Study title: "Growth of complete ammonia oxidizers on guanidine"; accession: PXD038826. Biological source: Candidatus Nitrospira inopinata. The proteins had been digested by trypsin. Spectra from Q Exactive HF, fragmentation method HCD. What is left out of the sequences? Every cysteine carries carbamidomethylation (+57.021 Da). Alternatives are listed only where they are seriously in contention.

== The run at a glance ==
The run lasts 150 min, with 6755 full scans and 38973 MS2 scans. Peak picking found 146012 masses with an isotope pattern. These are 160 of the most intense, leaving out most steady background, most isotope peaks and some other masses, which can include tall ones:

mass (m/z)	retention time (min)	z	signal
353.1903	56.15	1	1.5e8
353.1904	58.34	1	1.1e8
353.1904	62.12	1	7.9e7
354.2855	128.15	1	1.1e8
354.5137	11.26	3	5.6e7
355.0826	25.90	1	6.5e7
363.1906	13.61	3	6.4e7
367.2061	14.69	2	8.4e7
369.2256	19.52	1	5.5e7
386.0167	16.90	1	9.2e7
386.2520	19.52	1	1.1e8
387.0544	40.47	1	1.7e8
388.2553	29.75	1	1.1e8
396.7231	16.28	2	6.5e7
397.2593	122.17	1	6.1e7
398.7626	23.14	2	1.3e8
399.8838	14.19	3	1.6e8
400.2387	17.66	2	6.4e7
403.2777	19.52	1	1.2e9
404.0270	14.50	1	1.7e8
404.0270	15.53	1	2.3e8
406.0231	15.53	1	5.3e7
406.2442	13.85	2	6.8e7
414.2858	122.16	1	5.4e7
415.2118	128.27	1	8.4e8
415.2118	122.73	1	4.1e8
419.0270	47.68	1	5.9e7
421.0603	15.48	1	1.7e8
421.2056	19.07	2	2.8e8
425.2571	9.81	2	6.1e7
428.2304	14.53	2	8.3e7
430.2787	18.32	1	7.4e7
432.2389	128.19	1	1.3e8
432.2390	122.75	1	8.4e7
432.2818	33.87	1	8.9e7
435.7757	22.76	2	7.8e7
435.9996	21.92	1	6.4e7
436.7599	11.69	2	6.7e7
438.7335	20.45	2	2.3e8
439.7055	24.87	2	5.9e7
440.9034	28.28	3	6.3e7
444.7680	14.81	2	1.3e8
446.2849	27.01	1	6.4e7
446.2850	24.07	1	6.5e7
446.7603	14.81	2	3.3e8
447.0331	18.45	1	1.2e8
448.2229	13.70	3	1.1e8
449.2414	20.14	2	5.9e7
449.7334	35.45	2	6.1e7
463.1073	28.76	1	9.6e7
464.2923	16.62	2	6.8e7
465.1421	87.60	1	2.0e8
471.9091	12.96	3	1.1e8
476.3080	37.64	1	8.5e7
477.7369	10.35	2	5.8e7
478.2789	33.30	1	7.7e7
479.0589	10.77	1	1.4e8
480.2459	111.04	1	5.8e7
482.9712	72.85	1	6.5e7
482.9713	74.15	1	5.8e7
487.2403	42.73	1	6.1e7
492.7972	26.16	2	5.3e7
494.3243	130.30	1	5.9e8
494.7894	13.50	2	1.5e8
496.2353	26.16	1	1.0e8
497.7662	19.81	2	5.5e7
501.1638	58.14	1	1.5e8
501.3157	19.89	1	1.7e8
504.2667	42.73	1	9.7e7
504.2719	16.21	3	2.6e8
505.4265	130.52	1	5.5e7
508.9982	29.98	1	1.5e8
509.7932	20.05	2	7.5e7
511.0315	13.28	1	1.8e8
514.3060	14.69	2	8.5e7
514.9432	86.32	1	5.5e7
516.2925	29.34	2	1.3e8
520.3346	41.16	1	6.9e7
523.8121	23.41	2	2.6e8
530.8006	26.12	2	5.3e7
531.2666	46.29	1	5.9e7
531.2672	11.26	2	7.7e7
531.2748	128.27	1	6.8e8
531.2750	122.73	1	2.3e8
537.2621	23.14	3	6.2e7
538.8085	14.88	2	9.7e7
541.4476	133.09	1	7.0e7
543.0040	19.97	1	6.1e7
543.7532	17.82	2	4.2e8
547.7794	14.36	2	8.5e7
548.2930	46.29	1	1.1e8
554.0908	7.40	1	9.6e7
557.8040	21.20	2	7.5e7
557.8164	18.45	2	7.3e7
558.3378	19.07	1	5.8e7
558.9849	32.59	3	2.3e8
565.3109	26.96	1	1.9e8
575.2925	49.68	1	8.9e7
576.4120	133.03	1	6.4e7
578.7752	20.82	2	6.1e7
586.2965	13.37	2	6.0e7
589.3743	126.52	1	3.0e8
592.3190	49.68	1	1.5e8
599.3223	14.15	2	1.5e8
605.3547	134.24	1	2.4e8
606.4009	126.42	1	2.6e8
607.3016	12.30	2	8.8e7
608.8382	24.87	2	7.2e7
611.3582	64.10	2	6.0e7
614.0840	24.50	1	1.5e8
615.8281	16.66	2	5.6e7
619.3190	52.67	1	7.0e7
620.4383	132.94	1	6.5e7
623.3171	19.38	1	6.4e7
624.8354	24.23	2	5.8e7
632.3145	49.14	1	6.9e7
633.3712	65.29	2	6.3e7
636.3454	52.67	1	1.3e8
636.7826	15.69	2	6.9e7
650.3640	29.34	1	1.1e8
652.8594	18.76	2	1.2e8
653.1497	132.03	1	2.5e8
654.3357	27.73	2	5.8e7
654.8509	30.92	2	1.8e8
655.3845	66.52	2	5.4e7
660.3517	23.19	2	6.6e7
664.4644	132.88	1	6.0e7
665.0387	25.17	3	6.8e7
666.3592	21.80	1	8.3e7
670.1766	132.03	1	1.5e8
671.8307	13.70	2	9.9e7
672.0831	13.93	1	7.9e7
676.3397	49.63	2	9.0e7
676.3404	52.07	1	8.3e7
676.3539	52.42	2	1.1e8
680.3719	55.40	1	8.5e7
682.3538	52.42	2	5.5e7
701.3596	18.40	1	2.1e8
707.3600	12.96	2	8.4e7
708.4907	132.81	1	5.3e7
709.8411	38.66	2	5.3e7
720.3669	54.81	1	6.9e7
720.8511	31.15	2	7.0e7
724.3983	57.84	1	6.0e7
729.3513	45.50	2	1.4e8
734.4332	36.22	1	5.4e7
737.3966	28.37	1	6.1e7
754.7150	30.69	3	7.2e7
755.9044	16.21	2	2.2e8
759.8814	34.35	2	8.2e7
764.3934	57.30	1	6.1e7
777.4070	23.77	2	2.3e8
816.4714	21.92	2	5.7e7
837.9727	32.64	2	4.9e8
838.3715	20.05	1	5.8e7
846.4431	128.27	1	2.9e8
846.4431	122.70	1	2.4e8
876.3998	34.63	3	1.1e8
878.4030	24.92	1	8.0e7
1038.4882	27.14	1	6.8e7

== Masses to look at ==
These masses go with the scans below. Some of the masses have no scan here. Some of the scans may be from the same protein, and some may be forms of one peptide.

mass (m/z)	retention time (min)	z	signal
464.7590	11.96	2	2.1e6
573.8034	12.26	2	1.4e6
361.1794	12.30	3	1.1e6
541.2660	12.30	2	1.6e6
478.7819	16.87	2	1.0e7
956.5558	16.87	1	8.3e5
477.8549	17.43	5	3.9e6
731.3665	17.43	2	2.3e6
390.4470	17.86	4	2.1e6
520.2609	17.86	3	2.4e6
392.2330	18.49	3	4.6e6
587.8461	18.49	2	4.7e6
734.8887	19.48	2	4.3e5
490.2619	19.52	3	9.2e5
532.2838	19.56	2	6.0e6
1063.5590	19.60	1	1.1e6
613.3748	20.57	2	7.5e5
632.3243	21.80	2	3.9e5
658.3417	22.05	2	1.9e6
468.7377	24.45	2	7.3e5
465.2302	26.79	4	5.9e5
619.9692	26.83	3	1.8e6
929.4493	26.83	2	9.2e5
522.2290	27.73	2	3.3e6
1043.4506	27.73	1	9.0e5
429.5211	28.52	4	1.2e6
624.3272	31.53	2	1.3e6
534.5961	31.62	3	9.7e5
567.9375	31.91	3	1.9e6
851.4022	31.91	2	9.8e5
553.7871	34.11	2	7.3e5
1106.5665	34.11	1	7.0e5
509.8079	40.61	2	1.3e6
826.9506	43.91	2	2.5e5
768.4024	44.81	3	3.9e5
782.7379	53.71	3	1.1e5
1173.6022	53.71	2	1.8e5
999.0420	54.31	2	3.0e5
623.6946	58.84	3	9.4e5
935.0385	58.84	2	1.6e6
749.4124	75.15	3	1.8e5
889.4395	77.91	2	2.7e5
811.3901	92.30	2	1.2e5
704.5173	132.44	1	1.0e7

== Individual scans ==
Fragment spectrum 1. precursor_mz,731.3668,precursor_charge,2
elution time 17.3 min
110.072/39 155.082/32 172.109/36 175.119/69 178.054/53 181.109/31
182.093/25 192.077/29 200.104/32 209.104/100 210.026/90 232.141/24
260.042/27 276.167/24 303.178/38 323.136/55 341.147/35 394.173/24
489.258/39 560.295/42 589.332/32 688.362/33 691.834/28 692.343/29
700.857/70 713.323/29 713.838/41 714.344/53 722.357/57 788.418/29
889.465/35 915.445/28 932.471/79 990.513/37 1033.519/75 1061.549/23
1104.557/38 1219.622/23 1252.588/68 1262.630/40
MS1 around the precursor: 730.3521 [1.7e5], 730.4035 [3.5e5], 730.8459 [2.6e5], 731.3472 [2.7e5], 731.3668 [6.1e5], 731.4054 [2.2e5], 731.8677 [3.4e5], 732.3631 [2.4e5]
Explained peaks: a2 = 172.109, y1 = 175.119, b2-H2O = 182.093, b2 = 200.104, y2 = 232.141, y3 = 303.178, b4-NH3 = 341.147, y4 = 489.258, y5 = 560.295, b9-H2O = 713.323, p-H2O++ = 722.357, y7 = 788.418, y9-NH3 = 915.445, y9 = 932.471, y10 = 1033.519, y11 = 1104.557, y13 = 1262.630
ID: QAGTATGSGK[+43.0058]AWAGR
How sure: 90%

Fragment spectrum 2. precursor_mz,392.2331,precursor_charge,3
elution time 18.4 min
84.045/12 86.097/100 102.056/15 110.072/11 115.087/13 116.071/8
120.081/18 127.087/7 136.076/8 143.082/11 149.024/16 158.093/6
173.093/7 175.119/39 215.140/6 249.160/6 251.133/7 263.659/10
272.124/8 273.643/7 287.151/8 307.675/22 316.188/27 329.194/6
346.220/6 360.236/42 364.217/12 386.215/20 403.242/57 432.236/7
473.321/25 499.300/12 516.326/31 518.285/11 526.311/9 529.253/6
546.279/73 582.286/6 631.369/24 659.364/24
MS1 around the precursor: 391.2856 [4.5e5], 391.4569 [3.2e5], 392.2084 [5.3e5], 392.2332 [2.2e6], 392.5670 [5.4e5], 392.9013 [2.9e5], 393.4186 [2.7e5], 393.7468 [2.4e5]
Explained peaks: immonium Q-NH3 = 84.045, immonium L/I = 86.097, immonium F = 120.081, y1-NH3 = 158.093, y1 = 175.119, b4++ = 273.643, b2-NH3 = 287.151, y2-NH3 = 329.194, y2 = 346.220, y3-NH3 = 386.215, y3 = 403.242, b3 = 432.236, y4-NH3 = 499.300, y4 = 516.326, a4 = 518.285, b4-NH3 = 529.253, b4 = 546.279, a5 = 631.369, b5 = 659.364
ID: FRQNLLGK[+43.0058]R
How sure: 90%

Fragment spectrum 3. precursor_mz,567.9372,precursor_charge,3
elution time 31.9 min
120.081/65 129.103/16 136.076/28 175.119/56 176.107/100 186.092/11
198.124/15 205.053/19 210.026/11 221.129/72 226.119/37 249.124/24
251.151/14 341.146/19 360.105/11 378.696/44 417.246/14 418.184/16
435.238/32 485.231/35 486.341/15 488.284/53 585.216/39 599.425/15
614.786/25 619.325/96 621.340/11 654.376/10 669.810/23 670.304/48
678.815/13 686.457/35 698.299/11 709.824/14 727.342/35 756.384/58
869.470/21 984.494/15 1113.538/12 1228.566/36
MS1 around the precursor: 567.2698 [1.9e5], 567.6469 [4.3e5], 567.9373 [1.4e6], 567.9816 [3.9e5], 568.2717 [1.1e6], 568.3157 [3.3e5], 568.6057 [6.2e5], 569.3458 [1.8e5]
Explained peaks: immonium F = 120.081, y1 = 175.119, internal PQ-CO = 198.124, a2 = 221.129, internal PQ = 226.119, b2 = 249.124, internal IH = 251.151, internal PQD = 341.146, internal DED = 360.105, y6++ = 378.696, y3 = 417.246, y7++ = 435.238, y12+++ = 485.231, y4 = 488.284, internal PQDED = 585.216, y10++ = 614.786, y5 = 619.325, y11-H2O++ = 669.810, y11-NH3++ = 670.304, y11++ = 678.815, internal PQDEDI = 698.299, y12++ = 727.342, y6 = 756.384, y7 = 869.470, y8 = 984.494, y9 = 1113.538, y10 = 1228.566
ID: FTPQDEDIHMAIER
How sure: 99%

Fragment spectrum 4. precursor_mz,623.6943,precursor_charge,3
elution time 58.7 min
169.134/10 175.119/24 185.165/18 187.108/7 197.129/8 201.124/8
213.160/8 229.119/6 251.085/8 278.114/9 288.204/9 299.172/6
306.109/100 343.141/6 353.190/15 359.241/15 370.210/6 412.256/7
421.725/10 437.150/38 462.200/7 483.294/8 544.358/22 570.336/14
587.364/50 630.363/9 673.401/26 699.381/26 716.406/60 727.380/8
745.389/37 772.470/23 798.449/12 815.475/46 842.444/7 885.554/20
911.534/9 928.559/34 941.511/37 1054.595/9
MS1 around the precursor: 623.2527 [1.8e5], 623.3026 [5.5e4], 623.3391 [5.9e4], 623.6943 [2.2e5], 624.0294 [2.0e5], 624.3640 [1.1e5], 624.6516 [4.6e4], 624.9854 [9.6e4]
Explained peaks: internal PV-CO = 169.134, y1 = 175.119, internal VL-CO = 185.165, internal PV = 197.129, internal VE-CO = 201.124, internal VL = 213.160, internal VE = 229.119, y2 = 288.204, internal GIQ = 299.172, y3 = 359.241, internal GIQA = 370.210, b4 = 412.256, internal QAFD = 462.200, b5 = 483.294, y5-NH3 = 570.336, y5 = 587.364, b6 = 630.363, y6-NH3 = 699.381, y6 = 716.406, b7-H2O = 727.380, b7 = 745.389, y7-NH3 = 798.449, y7 = 815.475, b8 = 842.444, y8-NH3 = 911.534, y8 = 928.559, b9 = 941.511, b10 = 1054.595
ID: LGIQAFDPVLVEGK[+43.0058]AIR
How sure: 90%

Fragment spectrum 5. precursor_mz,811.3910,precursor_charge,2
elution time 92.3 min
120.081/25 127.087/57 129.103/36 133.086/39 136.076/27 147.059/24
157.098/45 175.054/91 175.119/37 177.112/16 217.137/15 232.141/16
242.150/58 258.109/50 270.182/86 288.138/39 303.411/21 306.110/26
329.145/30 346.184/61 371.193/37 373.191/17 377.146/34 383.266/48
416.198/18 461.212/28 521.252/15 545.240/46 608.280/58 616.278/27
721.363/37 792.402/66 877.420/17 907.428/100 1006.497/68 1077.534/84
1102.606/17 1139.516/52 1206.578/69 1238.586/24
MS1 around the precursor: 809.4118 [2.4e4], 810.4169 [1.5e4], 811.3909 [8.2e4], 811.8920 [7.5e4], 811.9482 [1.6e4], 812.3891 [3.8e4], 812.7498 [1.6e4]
Explained peaks: immonium F = 120.081, a1 = 147.059, b1 = 175.054, y1 = 175.119, y2 = 232.141, internal LQ = 242.150, internal QE = 258.109, b2 = 288.138, internal QEA = 329.145, y3 = 346.184, internal LQE = 371.193, internal FDN = 377.146, b3 = 416.198, y4 = 461.212, b4 = 545.240, y5 = 608.280, b5 = 616.278, y6 = 721.363, y7 = 792.402, y8 = 907.428, y9 = 1006.497, y10 = 1077.534, y11 = 1206.578
ID: [+43.0058]-MLQEAVDALFDNGR
How sure: 90%

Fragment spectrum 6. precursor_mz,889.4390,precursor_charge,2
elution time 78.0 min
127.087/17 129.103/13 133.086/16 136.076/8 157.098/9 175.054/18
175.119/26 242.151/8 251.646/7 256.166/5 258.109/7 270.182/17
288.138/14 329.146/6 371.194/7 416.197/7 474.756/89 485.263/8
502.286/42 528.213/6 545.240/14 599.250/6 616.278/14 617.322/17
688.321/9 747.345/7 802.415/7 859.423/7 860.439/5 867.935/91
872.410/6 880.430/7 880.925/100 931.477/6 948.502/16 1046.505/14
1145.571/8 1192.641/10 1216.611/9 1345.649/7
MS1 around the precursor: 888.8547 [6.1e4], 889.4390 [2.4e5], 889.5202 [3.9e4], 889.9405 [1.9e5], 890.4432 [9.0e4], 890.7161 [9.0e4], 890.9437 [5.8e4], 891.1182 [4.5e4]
Relative to scan 5, this peptide measures about 156.10 Da heavier. Shared peaks include scan 5's b1, b2, b3, b4, b5 and y1. Shifted by that mass: that scan's y3 to 502.286 (y4 here), y7 to 948.502 (y8 here).
Explained peaks: b1 = 175.054, y1 = 175.119, internal LQ = 242.151, internal QE = 258.109, b2 = 288.138, internal QEA = 329.146, internal LQE = 371.194, b3 = 416.197, y8++ = 474.756, y4-NH3 = 485.263, y4 = 502.286, b4-NH3 = 528.213, b4 = 545.240, b5-NH3 = 599.250, b5 = 616.278, y14++ = 802.415, y7-NH3 = 860.439, p-H2O++ = 880.430, p-NH3++ = 880.925, y8-NH3 = 931.477, y8 = 948.502, y9-NH3 = 1046.505, y10-NH3 = 1145.571, y11-NH3 = 1216.611, y12-NH3 = 1345.649
ID: [+43.0058]-MLQEAVDALFDNGRR
How sure: 90%

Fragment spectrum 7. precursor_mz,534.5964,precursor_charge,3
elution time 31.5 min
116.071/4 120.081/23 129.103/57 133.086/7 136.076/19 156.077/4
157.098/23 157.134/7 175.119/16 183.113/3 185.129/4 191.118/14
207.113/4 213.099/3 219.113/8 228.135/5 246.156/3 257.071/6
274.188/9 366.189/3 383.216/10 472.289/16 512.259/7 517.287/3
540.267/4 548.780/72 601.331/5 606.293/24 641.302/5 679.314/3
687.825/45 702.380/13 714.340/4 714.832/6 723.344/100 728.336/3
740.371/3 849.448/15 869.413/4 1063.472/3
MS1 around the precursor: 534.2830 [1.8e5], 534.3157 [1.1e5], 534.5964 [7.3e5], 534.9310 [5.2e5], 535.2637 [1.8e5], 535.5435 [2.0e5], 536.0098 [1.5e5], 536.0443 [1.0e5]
Explained peaks: a1 = 129.103, immonium Y = 136.076, b1 = 157.098, y1 = 175.119, b2 = 228.135, y2 = 246.156, y3-NH3 = 366.189, y3 = 383.216, y4 = 512.259, y9-NH3++ = 540.267, y9++ = 548.780, y10++ = 606.293, y5 = 641.302, y11-NH3++ = 679.314, y11++ = 687.825, y12-NH3++ = 714.832, y12++ = 723.344, y6 = 740.371, y7 = 869.413
ID: [+43.0058]-IAYDAREVEEHAR
How sure: 85%

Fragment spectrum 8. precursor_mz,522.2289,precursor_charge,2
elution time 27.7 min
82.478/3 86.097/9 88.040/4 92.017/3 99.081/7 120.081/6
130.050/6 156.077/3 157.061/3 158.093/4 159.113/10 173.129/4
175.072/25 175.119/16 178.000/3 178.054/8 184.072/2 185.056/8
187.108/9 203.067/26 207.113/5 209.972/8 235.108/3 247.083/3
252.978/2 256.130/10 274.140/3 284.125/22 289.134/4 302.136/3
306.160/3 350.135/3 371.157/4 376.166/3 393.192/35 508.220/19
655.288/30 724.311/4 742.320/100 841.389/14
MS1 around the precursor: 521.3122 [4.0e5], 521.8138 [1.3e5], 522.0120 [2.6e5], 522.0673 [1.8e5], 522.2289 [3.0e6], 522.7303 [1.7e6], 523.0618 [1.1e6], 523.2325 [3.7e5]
Explained peaks: a1 = 88.040, immonium F = 120.081, y1-NH3 = 158.093, internal SV-CO = 159.113, a2 = 175.072, y1 = 175.119, b2-H2O = 185.056, internal SV = 187.108, b2 = 203.067, internal SF-CO = 207.113, internal SF = 235.108, a3 = 274.140, b3-H2O = 284.125, y2-NH3 = 289.134, b3 = 302.136, y2 = 306.160, internal SFD = 350.135, b4-H2O = 371.157, y3-NH3 = 376.166, y3 = 393.192, y4 = 508.220, y5 = 655.288, y6-H2O = 724.311, y6 = 742.320, y7 = 841.389
ID: DSVSFDSMR
How sure: 99%

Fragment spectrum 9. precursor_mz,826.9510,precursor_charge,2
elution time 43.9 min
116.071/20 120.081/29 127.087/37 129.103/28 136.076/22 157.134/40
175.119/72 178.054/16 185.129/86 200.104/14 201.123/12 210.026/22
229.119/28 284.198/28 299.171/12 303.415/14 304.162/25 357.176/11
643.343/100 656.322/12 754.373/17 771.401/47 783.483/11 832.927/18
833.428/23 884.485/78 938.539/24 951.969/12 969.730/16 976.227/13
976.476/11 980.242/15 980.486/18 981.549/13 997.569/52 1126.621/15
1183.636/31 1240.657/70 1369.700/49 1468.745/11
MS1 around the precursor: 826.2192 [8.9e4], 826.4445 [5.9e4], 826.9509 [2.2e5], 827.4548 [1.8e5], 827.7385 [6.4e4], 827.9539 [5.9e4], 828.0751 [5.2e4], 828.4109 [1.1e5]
Explained peaks: a2 = 157.134, y1 = 175.119, b2 = 185.129, internal VE-CO = 201.123, internal VE = 229.119, b3 = 284.198, y2 = 304.162, internal GGEI = 357.176, y5 = 643.343, b7 = 656.322, y6-NH3 = 754.373, y6 = 771.401, y7 = 884.485, y8 = 997.569, y9 = 1126.621, y10 = 1183.636, y11 = 1240.657, y12 = 1369.700
ID: ALVEGGEIIQPLEER
How sure: 99%

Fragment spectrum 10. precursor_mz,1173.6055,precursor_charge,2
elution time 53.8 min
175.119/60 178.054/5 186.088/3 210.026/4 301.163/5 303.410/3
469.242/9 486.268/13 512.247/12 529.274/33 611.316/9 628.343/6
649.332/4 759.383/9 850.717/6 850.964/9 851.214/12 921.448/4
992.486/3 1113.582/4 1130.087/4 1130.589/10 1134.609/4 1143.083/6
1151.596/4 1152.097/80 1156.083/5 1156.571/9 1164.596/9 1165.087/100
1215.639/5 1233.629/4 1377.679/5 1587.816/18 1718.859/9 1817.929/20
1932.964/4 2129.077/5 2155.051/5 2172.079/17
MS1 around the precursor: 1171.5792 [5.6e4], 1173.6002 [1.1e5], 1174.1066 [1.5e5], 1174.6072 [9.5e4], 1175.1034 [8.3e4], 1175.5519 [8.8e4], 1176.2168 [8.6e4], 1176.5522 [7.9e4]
Explained peaks: y1 = 175.119, b2 = 301.163, y4-NH3 = 469.242, y4 = 486.268, b4-NH3 = 512.247, b4 = 529.274, b5-NH3 = 611.316, b5 = 628.343, y5 = 649.332, b6 = 759.383, y8 = 921.448, y9 = 992.486, b10 = 1113.582, p-H2O++ = 1164.596, p-NH3++ = 1165.087, y12 = 1233.629, y14 = 1377.679, y16 = 1587.816, y17 = 1718.859, y18 = 1817.929, y19 = 1932.964, b21-NH3 = 2155.051, b21 = 2172.079
ID: [+43.0058]-TRLDVMPLGSGALAGTNYPVDR
How sure: 85%

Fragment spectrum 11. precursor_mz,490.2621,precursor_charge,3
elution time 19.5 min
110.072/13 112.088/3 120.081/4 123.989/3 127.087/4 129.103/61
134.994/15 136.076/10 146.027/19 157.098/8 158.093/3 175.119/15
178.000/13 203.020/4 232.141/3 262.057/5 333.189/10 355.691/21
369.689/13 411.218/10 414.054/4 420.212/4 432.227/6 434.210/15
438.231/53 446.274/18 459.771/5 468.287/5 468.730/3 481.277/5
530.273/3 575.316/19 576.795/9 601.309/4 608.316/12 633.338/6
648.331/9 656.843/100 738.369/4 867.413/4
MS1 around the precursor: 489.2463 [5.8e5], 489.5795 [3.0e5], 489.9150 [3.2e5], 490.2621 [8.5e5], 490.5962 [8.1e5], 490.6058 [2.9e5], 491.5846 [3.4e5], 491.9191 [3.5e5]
Explained peaks: immonium H = 110.072, immonium R-NH3 = 112.088, immonium F = 120.081, a2 = 129.103, b2 = 157.098, y1-NH3 = 158.093, y1 = 175.119, y2 = 232.141, y3 = 333.189, y11+++ = 438.231, y4 = 446.274, internal PFRE = 530.273, y5 = 575.316, internal PFREA = 601.309, y10++ = 608.316, y11-NH3++ = 648.331, y11++ = 656.843, internal PFREAH = 738.369
ID: GVPFREAHEITGR
How sure: 99%

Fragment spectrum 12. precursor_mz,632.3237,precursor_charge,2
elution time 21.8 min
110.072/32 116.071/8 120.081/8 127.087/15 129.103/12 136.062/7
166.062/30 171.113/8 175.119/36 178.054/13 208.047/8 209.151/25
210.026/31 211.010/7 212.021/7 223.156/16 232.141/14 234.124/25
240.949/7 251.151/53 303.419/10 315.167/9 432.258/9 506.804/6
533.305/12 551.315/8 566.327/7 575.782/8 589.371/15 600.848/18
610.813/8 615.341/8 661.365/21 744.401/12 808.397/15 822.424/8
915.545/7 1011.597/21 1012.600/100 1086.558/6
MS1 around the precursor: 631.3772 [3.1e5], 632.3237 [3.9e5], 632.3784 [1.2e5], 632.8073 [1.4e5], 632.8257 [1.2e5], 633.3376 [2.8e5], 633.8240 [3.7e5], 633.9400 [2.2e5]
Explained peaks: b2 = 171.113, y1 = 175.119, y2 = 232.141, y4 = 432.258, y5 = 533.305, y11++ = 575.782, y6 = 661.365, y7-CH4SO = 744.401, y7 = 808.397, y11-CH4SO = 1086.558
ID: IGN[+0.9840]GLM[+15.9949]QTTVGR
How sure: 98%

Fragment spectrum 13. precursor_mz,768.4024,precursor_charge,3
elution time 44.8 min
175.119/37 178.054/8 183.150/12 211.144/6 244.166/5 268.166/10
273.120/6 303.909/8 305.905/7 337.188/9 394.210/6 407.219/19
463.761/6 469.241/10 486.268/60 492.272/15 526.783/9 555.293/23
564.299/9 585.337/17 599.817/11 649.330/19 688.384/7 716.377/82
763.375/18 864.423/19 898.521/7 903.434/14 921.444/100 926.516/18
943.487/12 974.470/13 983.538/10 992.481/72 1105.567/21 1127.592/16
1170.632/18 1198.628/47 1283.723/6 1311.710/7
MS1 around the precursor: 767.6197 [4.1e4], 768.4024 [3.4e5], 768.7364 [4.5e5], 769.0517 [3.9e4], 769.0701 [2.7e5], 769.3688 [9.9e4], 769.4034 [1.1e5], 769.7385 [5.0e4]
Against scan 10, this peptide measures about 43.01 Da lighter. Recurring here: that scan's y1, y5, y8 and y9. Shifted by that mass: that scan's b4 to 486.268, b5 to 585.337, b6 to 716.377.
Explained peaks: y1 = 175.119, internal PL-CO = 183.150, internal PL = 211.144, internal PLG = 268.166, y2-NH3 = 273.120, b7++ = 407.219, b8++ = 463.761, b4-NH3 = 469.241, b4 = 486.268, b9++ = 492.272, b10-H2O++ = 526.783, b11-H2O++ = 555.293, b11++ = 564.299, b5 = 585.337, b12++ = 599.817, y5 = 649.330, a6 = 688.384, b6 = 716.377, y6 = 763.375, y7 = 864.423, a8 = 898.521, y8-H2O = 903.434, y8 = 921.444, b8 = 926.516, y9-H2O = 974.470, b9 = 983.538, y9 = 992.481, y10 = 1105.567, b11 = 1127.592, a12 = 1170.632, b12 = 1198.628, a13 = 1283.723, b13 = 1311.710
ID: TRLDVMPLGSGALAGTNYPVDR
How sure: 99%

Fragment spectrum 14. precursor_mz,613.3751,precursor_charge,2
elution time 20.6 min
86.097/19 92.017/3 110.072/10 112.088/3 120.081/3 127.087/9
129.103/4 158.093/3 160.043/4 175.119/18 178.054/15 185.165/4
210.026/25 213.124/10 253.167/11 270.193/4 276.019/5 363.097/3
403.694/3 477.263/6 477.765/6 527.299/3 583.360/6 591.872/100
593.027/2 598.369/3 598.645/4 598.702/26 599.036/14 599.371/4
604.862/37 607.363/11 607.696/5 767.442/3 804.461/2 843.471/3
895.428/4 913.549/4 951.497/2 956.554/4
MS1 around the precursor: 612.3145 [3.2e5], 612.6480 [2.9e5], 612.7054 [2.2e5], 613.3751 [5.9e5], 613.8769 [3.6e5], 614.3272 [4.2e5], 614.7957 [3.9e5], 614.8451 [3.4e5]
Explained peaks: immonium L/I = 86.097, immonium R-NH3 = 112.088, y1-NH3 = 158.093, y1 = 175.119, b2-NH3 = 253.167, b2 = 270.193, p-NH3++ = 604.862, b7 = 767.442, y7 = 843.471, y8 = 956.554
ID: IRIASPEK[+43.0058]IR
How sure: 40%

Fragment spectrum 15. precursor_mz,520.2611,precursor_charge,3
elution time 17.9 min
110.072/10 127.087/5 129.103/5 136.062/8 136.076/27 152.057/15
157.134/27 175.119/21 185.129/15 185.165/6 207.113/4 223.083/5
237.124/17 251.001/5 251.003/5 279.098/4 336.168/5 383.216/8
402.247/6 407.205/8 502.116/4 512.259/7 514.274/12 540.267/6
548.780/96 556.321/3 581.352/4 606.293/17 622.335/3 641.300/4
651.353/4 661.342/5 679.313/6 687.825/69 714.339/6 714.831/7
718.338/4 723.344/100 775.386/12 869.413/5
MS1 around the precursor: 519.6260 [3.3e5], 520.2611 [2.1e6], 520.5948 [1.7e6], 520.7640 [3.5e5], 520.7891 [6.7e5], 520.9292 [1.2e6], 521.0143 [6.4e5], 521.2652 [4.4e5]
Compared with scan 7, this peptide measures about 43.01 Da lighter. The peaks in common include that scan's y3, y4, y5, y7, y9++, y10++, y11++ and y12++. Moved by the same mass: that scan's b2 to 185.129.
Explained peaks: immonium H = 110.072, immonium Y = 136.076, a2 = 157.134, y1 = 175.119, b2 = 185.129, internal YD = 279.098, y3 = 383.216, y4 = 512.259, y9-NH3++ = 540.267, y9++ = 548.780, y10++ = 606.293, y5 = 641.300, y11-NH3++ = 679.313, y11++ = 687.825, y12-H2O++ = 714.339, y12-NH3++ = 714.831, y12++ = 723.344, y7 = 869.413
ID: IAYDAREVEEHAR
How sure: 99%

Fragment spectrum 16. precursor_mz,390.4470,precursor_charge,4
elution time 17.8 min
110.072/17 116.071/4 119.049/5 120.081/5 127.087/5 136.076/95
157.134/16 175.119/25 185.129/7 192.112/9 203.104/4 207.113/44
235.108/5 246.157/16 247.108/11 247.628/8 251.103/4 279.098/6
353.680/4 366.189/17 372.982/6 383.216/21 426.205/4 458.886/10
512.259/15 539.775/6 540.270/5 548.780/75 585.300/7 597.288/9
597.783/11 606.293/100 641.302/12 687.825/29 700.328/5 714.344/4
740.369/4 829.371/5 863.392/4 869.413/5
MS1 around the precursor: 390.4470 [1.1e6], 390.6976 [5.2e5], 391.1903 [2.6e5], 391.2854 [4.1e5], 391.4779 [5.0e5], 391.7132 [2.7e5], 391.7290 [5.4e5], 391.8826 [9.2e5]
Same neutral mass as scan 15, in a different charge state and at about the same time. Shared peaks include that scan's y1, y3, y4, y5, y7, y9++, y10++ and y11++.
Explained peaks: immonium H = 110.072, immonium Y = 136.076, a2 = 157.134, y1 = 175.119, b2 = 185.129, y3++ = 192.112, internal AY-CO = 207.113, internal AY = 235.108, y2 = 246.157, y4-H2O++ = 247.628, internal YD-CO = 251.103, internal YD = 279.098, y9+++ = 366.189, y3 = 383.216, y7-H2O++ = 426.205, y11+++ = 458.886, y4 = 512.259, y9-H2O++ = 539.775, y9-NH3++ = 540.270, y9++ = 548.780, y10-H2O++ = 597.288, y10-NH3++ = 597.783, y10++ = 606.293, y5 = 641.302, y11++ = 687.825, y12-H2O++ = 714.344, y6 = 740.369, y7 = 869.413
ID: IAYDAREVEEHAR
How sure: 99%

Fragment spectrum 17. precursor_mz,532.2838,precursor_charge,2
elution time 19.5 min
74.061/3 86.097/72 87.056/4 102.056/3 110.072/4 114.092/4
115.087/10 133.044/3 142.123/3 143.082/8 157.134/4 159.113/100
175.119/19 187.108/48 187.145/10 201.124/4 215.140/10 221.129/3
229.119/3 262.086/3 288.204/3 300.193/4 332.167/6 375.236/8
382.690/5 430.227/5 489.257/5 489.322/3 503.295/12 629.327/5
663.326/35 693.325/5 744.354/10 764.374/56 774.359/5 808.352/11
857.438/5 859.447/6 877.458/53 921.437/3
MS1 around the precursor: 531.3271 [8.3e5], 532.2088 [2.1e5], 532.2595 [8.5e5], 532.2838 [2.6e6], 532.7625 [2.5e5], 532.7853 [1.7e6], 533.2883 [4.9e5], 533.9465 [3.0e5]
Explained peaks: immonium T = 74.061, immonium L/I = 86.097, immonium C(cam) = 133.044, a2 = 159.113, y1 = 175.119, b2 = 187.108, internal LT-CO = 187.145, internal SI = 201.124, internal LT = 215.140, internal TC = 262.086, y2 = 288.204, b3 = 300.193, y5++ = 332.167, y3 = 375.236, y6++ = 382.690, y7-H2O++ = 430.227, y4 = 503.295, y5 = 663.326, y6 = 764.374, y7-H2O = 859.447, y7 = 877.458
ID: SVLTCQSIR
How sure: 99%

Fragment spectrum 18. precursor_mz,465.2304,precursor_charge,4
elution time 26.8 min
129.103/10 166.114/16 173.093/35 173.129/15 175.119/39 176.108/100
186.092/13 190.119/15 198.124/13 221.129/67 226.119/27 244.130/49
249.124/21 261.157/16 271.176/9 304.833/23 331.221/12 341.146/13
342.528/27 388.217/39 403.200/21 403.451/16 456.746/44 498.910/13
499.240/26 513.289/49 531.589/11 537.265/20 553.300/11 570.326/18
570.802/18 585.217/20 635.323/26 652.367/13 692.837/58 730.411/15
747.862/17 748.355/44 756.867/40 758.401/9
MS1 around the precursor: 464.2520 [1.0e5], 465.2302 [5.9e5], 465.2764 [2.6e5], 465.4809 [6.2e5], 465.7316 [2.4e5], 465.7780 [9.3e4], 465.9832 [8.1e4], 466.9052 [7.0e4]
Compared with scan 3, the neutral mass is about 156.10 Da heavier. Shared peaks include scan 3's b2 and y1. Shifted by that mass, divided by the ion's charge: that scan's y6++ to 456.746 (y7++ here), y7++ to 513.289 (y8++ here), y10++ to 692.837 (y11++ here), y11++ to 756.867 (y12++ here), y12+++ to 537.265 (y13+++ here).
Explained peaks: y2++ = 166.114, y1 = 175.119, internal PQ-CO = 198.124, a2 = 221.129, internal PQ = 226.119, b2 = 249.124, y7+++ = 304.833, y2 = 331.221, internal PQD = 341.146, y8+++ = 342.528, y6++ = 388.217, y13++++ = 403.200, y13++++ M+1 = 403.451, y7++ = 456.746, y8++ = 513.289, y13+++ = 537.265, y9++ = 570.802, internal PQDED = 585.217, y10++ = 635.323, y11++ = 692.837, y12-H2O++ = 747.862, y12-NH3++ = 748.355, y12++ = 756.867, y6-NH3 = 758.401
ID: FTPQDEDIHMAIERR
How sure: 99%

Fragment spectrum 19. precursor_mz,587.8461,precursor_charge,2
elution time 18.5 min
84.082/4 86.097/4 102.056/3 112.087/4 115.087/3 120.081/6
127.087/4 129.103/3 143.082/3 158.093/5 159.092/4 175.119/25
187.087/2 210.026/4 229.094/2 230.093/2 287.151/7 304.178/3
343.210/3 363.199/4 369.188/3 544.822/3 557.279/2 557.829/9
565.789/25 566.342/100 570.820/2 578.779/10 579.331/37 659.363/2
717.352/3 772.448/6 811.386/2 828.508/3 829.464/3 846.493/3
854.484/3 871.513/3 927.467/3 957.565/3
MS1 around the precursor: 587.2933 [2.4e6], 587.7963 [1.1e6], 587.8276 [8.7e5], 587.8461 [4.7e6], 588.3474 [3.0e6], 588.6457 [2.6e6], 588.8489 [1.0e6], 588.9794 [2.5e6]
Explained peaks: immonium L/I = 86.097, immonium R-NH3 = 112.087, immonium F = 120.081, y1-NH3 = 158.093, y1 = 175.119, b2-NH3 = 287.151, b2 = 304.178, p-NH3++ = 579.331, b5 = 659.363, b6 = 772.448, b7 = 829.464, y7-NH3 = 854.484, y7 = 871.513
ID: FRQNLLGK[+43.0058]R
How sure: 90%

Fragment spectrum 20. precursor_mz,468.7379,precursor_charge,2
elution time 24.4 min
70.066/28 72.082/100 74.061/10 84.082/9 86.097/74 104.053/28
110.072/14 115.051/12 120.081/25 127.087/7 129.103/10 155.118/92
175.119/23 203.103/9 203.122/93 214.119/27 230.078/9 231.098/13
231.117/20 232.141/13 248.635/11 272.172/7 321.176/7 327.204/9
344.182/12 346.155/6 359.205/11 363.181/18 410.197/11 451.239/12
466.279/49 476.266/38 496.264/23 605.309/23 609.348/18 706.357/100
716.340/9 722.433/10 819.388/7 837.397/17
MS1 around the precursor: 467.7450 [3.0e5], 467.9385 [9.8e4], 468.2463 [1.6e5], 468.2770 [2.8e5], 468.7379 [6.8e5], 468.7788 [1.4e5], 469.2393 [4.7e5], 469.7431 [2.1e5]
Explained peaks: immonium V = 72.082, immonium T = 74.061, immonium L/I = 86.097, immonium M = 104.053, y1 = 175.119, internal TE-CO = 203.103, a2 = 203.122, internal TE = 231.098, b2 = 231.117, y2 = 232.141, internal TEL = 344.182, y3-NH3 = 346.155, y3 = 363.181, y7-H2O++ = 410.197, y4 = 476.266, y5 = 605.309, y6 = 706.357, y7-H2O = 819.388, y7 = 837.397
ID: VMTELMGR
How sure: 99%

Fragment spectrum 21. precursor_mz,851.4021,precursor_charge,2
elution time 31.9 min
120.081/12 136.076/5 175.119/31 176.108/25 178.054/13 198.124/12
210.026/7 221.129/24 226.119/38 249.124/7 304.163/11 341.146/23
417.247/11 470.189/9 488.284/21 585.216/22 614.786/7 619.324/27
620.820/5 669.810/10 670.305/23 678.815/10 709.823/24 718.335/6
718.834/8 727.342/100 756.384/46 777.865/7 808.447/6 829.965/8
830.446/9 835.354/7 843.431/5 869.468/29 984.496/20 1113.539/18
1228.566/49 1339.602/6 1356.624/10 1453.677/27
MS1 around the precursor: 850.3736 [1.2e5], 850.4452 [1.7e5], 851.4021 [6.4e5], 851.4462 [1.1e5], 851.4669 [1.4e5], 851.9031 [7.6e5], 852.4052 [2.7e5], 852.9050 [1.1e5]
The same neutral mass as scan 3, at another charge and at about the same time. Shared peaks include that scan's y6, y7, y8, y9, y10, y10++, y11++ and y12++.
Explained peaks: immonium F = 120.081, y1 = 175.119, internal PQ-CO = 198.124, a2 = 221.129, internal PQ = 226.119, b2 = 249.124, y2 = 304.163, internal PQD = 341.146, y3 = 417.247, internal PQDE = 470.189, y4 = 488.284, internal PQDED = 585.216, y10++ = 614.786, y5 = 619.324, y11-H2O++ = 669.810, y11-NH3++ = 670.305, y11++ = 678.815, y12-H2O++ = 718.335, y12-NH3++ = 718.834, y12++ = 727.342, y6 = 756.384, y13++ = 777.865, y7 = 869.468, y8 = 984.496, y9 = 1113.539, y10 = 1228.566, y11-NH3 = 1339.602, y11 = 1356.624, y12 = 1453.677
ID: FTPQDEDIHMAIER
How sure: 99%

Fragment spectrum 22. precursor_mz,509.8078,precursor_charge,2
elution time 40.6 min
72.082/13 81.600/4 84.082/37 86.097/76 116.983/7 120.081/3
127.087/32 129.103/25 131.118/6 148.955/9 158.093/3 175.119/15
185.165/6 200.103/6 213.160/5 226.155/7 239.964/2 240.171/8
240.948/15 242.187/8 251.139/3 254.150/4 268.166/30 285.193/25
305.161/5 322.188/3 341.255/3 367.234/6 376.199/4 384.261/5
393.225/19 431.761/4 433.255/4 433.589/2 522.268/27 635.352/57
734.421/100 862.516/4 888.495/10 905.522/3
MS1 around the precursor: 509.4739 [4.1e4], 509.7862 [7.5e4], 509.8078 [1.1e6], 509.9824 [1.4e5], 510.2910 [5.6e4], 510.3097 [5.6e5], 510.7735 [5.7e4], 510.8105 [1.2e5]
Explained peaks: immonium V = 72.082, immonium K-NH3 = 84.082, immonium L/I = 86.097, immonium F = 120.081, a1 = 129.103, y1-NH3 = 158.093, y1 = 175.119, internal VL-CO = 185.165, internal VL = 213.160, b4-H2O++ = 240.171, b2-NH3 = 268.166, b2 = 285.193, y2-NH3 = 305.161, y2 = 322.188, internal KVL = 341.255, b3-NH3 = 367.234, y3-NH3 = 376.199, b3 = 384.261, y3 = 393.225, y7++ = 431.761, y4 = 522.268, y5 = 635.352, y6 = 734.421, y7 = 862.516
ID: [+43.0058]-LKVLEAFR
How sure: 55%
Could also be: LK[+43.0058]VLEAFR (confidence 35%)

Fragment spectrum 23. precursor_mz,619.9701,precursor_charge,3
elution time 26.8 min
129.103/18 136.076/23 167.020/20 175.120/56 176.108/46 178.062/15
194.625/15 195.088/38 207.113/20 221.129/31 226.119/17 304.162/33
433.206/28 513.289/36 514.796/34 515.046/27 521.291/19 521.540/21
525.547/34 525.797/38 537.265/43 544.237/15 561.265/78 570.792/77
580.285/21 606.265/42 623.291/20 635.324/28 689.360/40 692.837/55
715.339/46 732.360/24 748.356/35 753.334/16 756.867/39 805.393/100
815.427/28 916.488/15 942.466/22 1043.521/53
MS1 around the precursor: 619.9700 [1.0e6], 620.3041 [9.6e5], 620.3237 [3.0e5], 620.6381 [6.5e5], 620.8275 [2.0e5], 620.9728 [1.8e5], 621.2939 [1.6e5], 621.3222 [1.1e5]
The same neutral mass as scan 18, at another charge and at about the same time. Recurring here: that scan's y1, y8++, y10++, y11++, y12++ and y13+++.
Explained peaks: y1 = 175.120, a2 = 221.129, y8++ = 513.289, y13+++ = 537.265, y10++ = 635.324, y11++ = 692.837, y12-NH3++ = 748.356, y12++ = 756.867, y13++ = 805.393
ID: FTPQDEDIHMAIERR
How sure: 99%

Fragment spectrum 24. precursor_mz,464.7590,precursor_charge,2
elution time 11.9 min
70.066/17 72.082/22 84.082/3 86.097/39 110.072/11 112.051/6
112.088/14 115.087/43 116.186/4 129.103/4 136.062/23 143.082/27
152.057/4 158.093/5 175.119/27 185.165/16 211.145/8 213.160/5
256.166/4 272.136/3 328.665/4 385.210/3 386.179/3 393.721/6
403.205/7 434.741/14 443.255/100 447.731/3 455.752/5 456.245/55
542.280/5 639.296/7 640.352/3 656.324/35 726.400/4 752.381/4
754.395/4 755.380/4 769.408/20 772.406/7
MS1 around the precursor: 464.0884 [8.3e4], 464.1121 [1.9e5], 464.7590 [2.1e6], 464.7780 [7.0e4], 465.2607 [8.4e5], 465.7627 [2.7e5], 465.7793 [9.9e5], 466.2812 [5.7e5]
Explained peaks: immonium V = 72.082, immonium L/I = 86.097, immonium R-NH3 = 112.088, a1 = 115.087, b1 = 143.082, y1-NH3 = 158.093, y1 = 175.119, b2 = 256.166, y2-NH3 = 272.136, y5-NH3++ = 328.665, y6-NH3++ = 385.210, y3-NH3 = 386.179, y6++ = 393.721, y3 = 403.205, p-H2O++ = 455.752, p-NH3++ = 456.245, y4-NH3 = 542.280, b5 = 640.352, y5-NH3 = 656.324, a6 = 726.400, b6 = 754.395, y6-NH3 = 769.408
ID: [+43.0058]-VINRNNR
How sure: 90%

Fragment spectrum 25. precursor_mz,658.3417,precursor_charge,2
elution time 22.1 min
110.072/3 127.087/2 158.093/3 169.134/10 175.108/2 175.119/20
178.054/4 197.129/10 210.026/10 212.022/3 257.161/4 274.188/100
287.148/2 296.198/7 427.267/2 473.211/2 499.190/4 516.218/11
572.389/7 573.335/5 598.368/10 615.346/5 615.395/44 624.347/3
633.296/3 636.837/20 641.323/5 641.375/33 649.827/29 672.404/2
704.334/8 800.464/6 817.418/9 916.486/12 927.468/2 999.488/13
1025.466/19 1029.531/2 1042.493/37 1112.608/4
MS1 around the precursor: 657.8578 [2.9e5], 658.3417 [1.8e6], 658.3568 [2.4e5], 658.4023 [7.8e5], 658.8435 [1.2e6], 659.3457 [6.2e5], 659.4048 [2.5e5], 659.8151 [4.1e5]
Explained peaks: y1-NH3 = 158.093, y1 = 175.119, y2-NH3 = 257.161, y2 = 274.188, b2 = 287.148, b4-NH3 = 499.190, b4 = 516.218, y5 = 573.335, p-NH3++ = 649.827, y6 = 672.404, y7 = 800.464, b8 = 927.468, b9-NH3 = 1025.466, y9 = 1029.531, b9 = 1042.493
ID: [+43.0058]-SRNDQVALDVR
How sure: 85%

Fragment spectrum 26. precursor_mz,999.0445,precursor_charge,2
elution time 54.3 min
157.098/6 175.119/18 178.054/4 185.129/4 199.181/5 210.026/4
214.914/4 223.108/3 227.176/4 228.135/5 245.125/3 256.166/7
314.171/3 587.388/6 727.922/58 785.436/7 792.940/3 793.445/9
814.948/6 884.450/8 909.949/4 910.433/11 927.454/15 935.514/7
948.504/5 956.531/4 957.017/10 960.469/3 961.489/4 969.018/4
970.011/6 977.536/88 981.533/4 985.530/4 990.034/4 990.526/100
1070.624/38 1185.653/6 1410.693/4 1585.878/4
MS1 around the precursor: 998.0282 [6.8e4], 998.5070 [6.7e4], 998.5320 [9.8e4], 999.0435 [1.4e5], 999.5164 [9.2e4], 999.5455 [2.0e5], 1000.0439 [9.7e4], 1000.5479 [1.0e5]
Explained peaks: b1 = 157.098, y1 = 175.119, internal II-CO = 199.181, internal II = 227.176, b2 = 228.135, y2-NH3 = 245.125, y5 = 587.388, y13++ = 727.922, y14++ = 785.436, b8-NH3 = 910.433, b8 = 927.454, p-H2O++ = 990.034, p-NH3++ = 990.526, y10 = 1070.624, y11 = 1185.653, b13 = 1410.693
ID: [+43.0058]-LAAEDIRDPVTGEIIVSR
How sure: 30%

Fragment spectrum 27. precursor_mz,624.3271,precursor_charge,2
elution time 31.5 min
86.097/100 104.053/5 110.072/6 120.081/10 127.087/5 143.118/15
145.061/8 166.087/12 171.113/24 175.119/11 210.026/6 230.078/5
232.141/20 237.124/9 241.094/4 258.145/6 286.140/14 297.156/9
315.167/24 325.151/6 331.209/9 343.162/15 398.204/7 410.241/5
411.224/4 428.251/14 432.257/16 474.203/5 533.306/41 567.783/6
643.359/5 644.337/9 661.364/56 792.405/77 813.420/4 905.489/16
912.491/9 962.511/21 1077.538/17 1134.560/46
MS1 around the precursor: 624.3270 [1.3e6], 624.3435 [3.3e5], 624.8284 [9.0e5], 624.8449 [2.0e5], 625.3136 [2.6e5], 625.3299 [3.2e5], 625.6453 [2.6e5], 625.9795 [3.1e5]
Relative to scan 12, the neutral mass is about 15.99 Da lighter. Shared peaks include scan 12's b2, y1, y2, y4, y5 and y6. Shifted by that mass, divided by the ion's charge: scan 12's y7 to 792.405, y11++ to 567.783.
Explained peaks: immonium L/I = 86.097, immonium M = 104.053, a2 = 143.118, b2 = 171.113, y1 = 175.119, internal GN[+0.9840]G = 230.078, y2 = 232.141, a3 = 258.145, b3 = 286.140, a4 = 315.167, b4-H2O = 325.151, y3 = 331.209, b4 = 343.162, y4 = 432.257, y5 = 533.306, y11++ = 567.783, y6-H2O = 643.359, y6-NH3 = 644.337, y6 = 661.364, y7 = 792.405, y8 = 905.489, y9 = 962.511, y10 = 1077.538, y11 = 1134.560
ID: IGN[+0.9840]GLMQTTVGR
How sure: 99%

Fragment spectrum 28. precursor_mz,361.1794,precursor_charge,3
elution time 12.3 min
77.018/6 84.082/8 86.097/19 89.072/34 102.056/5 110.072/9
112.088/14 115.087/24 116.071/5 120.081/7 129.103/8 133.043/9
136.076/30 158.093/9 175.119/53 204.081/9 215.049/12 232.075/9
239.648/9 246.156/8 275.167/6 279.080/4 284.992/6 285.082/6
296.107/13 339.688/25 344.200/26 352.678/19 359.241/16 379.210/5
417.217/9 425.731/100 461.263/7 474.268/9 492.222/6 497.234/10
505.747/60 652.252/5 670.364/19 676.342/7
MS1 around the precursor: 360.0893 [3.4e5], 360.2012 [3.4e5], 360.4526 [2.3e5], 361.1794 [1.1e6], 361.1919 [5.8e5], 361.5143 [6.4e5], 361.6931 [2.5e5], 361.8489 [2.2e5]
Explained peaks: immonium L/I = 86.097, immonium R-NH3 = 112.088, immonium C(cam) = 133.043, immonium Y = 136.076, y1-NH3 = 158.093, y1 = 175.119, a2 = 204.081, b2 = 232.075, y2 = 246.156, y6++ = 344.200, y3 = 359.241, y7-NH3++ = 417.217, y7++ = 425.731, y4 = 474.268, internal YGRD = 492.222, y8-NH3++ = 497.234, y8++ = 505.747, y6-NH3 = 670.364
ID: ACYGRDLAR
How sure: 99%

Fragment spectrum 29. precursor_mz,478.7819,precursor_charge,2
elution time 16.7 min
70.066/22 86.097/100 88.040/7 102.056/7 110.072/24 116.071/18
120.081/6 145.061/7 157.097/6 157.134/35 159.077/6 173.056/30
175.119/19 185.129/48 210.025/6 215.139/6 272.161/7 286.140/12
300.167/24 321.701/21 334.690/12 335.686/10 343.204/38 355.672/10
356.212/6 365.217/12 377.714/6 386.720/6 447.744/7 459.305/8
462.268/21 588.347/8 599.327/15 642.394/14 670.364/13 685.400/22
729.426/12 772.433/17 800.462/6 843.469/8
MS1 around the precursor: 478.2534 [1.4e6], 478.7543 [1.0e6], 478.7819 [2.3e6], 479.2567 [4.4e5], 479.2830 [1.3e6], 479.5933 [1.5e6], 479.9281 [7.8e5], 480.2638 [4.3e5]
Explained peaks: immonium P = 70.066, immonium L/I = 86.097, immonium E = 102.056, a2 = 157.134, internal AS = 159.077, y1 = 175.119, b2 = 185.129, b3 = 272.161, y5-NH3++ = 334.690, y5++ = 343.204, y6-H2O++ = 377.714, y6++ = 386.720, y3 = 459.305, y4 = 588.347, y5 = 685.400, y6 = 772.433, y7 = 843.469
ID: IASPEK[+43.0058]IR
How sure: 90%

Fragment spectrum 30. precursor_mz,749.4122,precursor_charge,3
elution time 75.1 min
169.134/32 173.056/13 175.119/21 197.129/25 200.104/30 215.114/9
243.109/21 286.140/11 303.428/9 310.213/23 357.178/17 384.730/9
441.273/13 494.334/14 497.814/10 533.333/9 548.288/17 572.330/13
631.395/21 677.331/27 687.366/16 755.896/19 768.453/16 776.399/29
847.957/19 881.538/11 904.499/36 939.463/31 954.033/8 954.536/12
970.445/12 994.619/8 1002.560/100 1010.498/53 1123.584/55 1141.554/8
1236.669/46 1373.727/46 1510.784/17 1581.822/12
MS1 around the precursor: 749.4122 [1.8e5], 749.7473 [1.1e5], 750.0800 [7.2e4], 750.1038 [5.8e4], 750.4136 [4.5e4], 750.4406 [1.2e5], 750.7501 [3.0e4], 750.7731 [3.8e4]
Explained peaks: internal PV-CO = 169.134, y1 = 175.119, internal PV = 197.129, a2 = 215.114, b2 = 243.109, internal PVL = 310.213, internal PVLLA = 494.334, y4 = 548.288, internal PVLLAH = 631.395, y5 = 677.331, y11++ = 687.366, y12++ = 755.896, y6 = 776.399, y14++ = 847.957, y15++ = 904.499, y7 = 939.463, y16++ = 954.033, y16++ M+1 = 954.536, y17++ = 1002.560, y8 = 1010.498, y9 = 1123.584, y10 = 1236.669, y11 = 1373.727, y12 = 1510.784, y13 = 1581.822
ID: [+43.0058]-AQPVLLAHHLLAYVEMIER
How sure: 55%

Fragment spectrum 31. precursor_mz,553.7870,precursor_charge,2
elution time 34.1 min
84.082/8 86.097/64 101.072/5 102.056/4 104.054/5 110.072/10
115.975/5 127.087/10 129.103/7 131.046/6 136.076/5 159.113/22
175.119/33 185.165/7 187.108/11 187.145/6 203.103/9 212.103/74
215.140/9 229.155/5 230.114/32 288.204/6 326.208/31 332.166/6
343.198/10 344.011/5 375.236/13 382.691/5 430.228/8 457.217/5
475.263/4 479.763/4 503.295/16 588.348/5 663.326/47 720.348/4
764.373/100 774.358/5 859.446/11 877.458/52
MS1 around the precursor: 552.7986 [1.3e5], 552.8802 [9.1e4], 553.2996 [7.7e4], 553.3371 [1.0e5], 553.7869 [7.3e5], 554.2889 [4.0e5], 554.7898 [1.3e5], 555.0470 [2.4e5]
Compared with scan 17, this peptide measures about 43.01 Da heavier. Shared peaks include scan 17's y2, y3, y4, y5, y5++, y6, y6++ and y7. Shifted by that mass: scan 17's b2 to 230.114, b3 to 343.198.
Explained peaks: immonium L/I = 86.097, immonium Q = 101.072, b1 = 131.046, y1 = 175.119, internal LT-CO = 187.145, b2-H2O = 212.103, internal LT = 215.140, b2 = 230.114, y2 = 288.204, y5++ = 332.166, b3 = 343.198, y3 = 375.236, y6++ = 382.691, y7-H2O++ = 430.228, y8-H2O++ = 479.763, y4 = 503.295, y5 = 663.326, y6 = 764.373, y7-H2O = 859.446, y7 = 877.458
ID: [+43.0058]-SVLTCQSIR
How sure: 85%

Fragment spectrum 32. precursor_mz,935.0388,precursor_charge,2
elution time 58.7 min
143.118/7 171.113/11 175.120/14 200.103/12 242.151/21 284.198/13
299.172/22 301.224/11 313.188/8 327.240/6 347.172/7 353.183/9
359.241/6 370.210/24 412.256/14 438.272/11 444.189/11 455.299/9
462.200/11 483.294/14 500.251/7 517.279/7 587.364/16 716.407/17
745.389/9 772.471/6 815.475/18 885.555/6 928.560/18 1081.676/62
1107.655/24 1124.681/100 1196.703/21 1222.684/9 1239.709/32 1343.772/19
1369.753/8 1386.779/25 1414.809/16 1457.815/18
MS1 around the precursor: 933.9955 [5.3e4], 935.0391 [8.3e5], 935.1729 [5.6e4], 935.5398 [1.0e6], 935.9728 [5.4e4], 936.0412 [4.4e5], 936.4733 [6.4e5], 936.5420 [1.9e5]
The same neutral mass as scan 4, at another charge and at about the same time. Shared peaks include that scan's b5, b7, y1, y3, y5, y6, y7 and y8.
Explained peaks: a2 = 143.118, b2 = 171.113, y1 = 175.120, internal QA = 200.103, internal IQ = 242.151, b3 = 284.198, internal GIQ = 299.172, internal IQA = 313.188, internal QAF = 347.172, y3 = 359.241, internal GIQA = 370.210, b4 = 412.256, a5 = 455.299, internal QAFD = 462.200, b5 = 483.294, y5 = 587.364, y6 = 716.407, b7 = 745.389, y7 = 815.475, y8 = 928.560, y10-NH3 = 1107.655, y10 = 1124.681, y11-NH3 = 1222.684, y11 = 1239.709, y12-NH3 = 1369.753, y12 = 1386.779, y13 = 1457.815
ID: LGIQAFDPVLVEGK[+43.0058]AIR
How sure: 90%

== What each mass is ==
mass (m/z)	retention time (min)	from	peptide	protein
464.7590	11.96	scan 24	[+43.0058]-VINRNNR	rpoC
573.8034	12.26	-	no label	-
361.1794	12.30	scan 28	ACYGRDLAR	rpoC
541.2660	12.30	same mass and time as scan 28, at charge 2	ACYGRDLAR	rpoC
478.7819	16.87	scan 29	IASPEK[+43.0058]IR	rpoC
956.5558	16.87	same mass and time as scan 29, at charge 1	IASPEK[+43.0058]IR	rpoC
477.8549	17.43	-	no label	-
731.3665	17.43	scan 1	QAGTATGSGK[+43.0058]AWAGR	argH
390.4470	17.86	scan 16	IAYDAREVEEHAR	rpoC
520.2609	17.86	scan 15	IAYDAREVEEHAR	rpoC
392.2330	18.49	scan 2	FRQNLLGK[+43.0058]R	rpoC
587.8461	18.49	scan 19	FRQNLLGK[+43.0058]R	rpoC
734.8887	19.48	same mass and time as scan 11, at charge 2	GVPFREAHEITGR	argH
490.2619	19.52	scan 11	GVPFREAHEITGR	argH
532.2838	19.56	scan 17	SVLTCQSIR	rpoC
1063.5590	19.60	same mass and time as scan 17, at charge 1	SVLTCQSIR	rpoC
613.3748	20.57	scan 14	IRIASPEK[+43.0058]IR (only a guess)	rpoC, if the peptide is right
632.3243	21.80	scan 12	IGN[+0.9840]GLM[+15.9949]QTTVGR	rpoC
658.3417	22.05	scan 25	[+43.0058]-SRNDQVALDVR	argH
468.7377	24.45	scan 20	VMTELMGR	argH
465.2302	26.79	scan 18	FTPQDEDIHMAIERR	argH
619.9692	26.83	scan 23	FTPQDEDIHMAIERR	argH
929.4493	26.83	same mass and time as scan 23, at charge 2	FTPQDEDIHMAIERR	argH
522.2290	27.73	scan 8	DSVSFDSMR	rpoC
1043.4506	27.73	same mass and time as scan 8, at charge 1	DSVSFDSMR	rpoC
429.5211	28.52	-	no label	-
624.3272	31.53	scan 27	IGN[+0.9840]GLMQTTVGR	rpoC
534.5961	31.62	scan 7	[+43.0058]-IAYDAREVEEHAR	rpoC
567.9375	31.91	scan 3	FTPQDEDIHMAIER	argH
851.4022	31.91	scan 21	FTPQDEDIHMAIER	argH
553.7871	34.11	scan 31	[+43.0058]-SVLTCQSIR	rpoC
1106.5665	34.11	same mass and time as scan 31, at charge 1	[+43.0058]-SVLTCQSIR	rpoC
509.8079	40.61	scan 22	[+43.0058]-LKVLEAFR (site uncertain)	rpoC
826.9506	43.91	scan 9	ALVEGGEIIQPLEER	rpoC
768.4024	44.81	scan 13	TRLDVMPLGSGALAGTNYPVDR	argH
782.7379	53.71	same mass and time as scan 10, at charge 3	[+43.0058]-TRLDVMPLGSGALAGTNYPVDR	argH
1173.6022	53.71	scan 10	[+43.0058]-TRLDVMPLGSGALAGTNYPVDR	argH
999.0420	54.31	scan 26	[+43.0058]-LAAEDIRDPVTGEIIVSR (only a guess)	rpoC, if the peptide is right
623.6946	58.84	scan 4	LGIQAFDPVLVEGK[+43.0058]AIR	rpoC
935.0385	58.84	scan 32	LGIQAFDPVLVEGK[+43.0058]AIR	rpoC
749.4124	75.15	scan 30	[+43.0058]-AQPVLLAHHLLAYVEMIER (uncertain)	argH, if the peptide is right
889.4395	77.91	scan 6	[+43.0058]-MLQEAVDALFDNGRR	rpoC
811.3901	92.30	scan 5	[+43.0058]-MLQEAVDALFDNGR	rpoC
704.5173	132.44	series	likely an ethoxylated polymer, one of a series with steps of C2H4O	-

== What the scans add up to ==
- Scans 1, 3, 10, 11, 13, 18, 20, 21, 23 and 25: 7 peptides of Argininosuccinate lyase (argH, A0A0S4KSE4, Candidatus Nitrospira). These scans cover residues 7-21, 90-104, 121-131, 201-222, 354-361 and 391-403 of its 470 residues. Scan 30 may belong here too.
- Scans 2, 4, 5, 6, 7, 8, 9, 12, 15, 16, 17, 19, 22, 24, 27, 28, 29, 31 and 32: 13 peptides of DNA-directed RNA polymerase subunit beta' (rpoC, A0A0S4KU45, Candidatus Nitrospira). These scans cover residues 13-21, 24-31, 222-229, 273-279, 299-313, 339-347, 433-449, 536-548, 553-564, 806-820, 866-874 and 879-887 of its 1395 residues. Scans 14 and 26 may belong here too.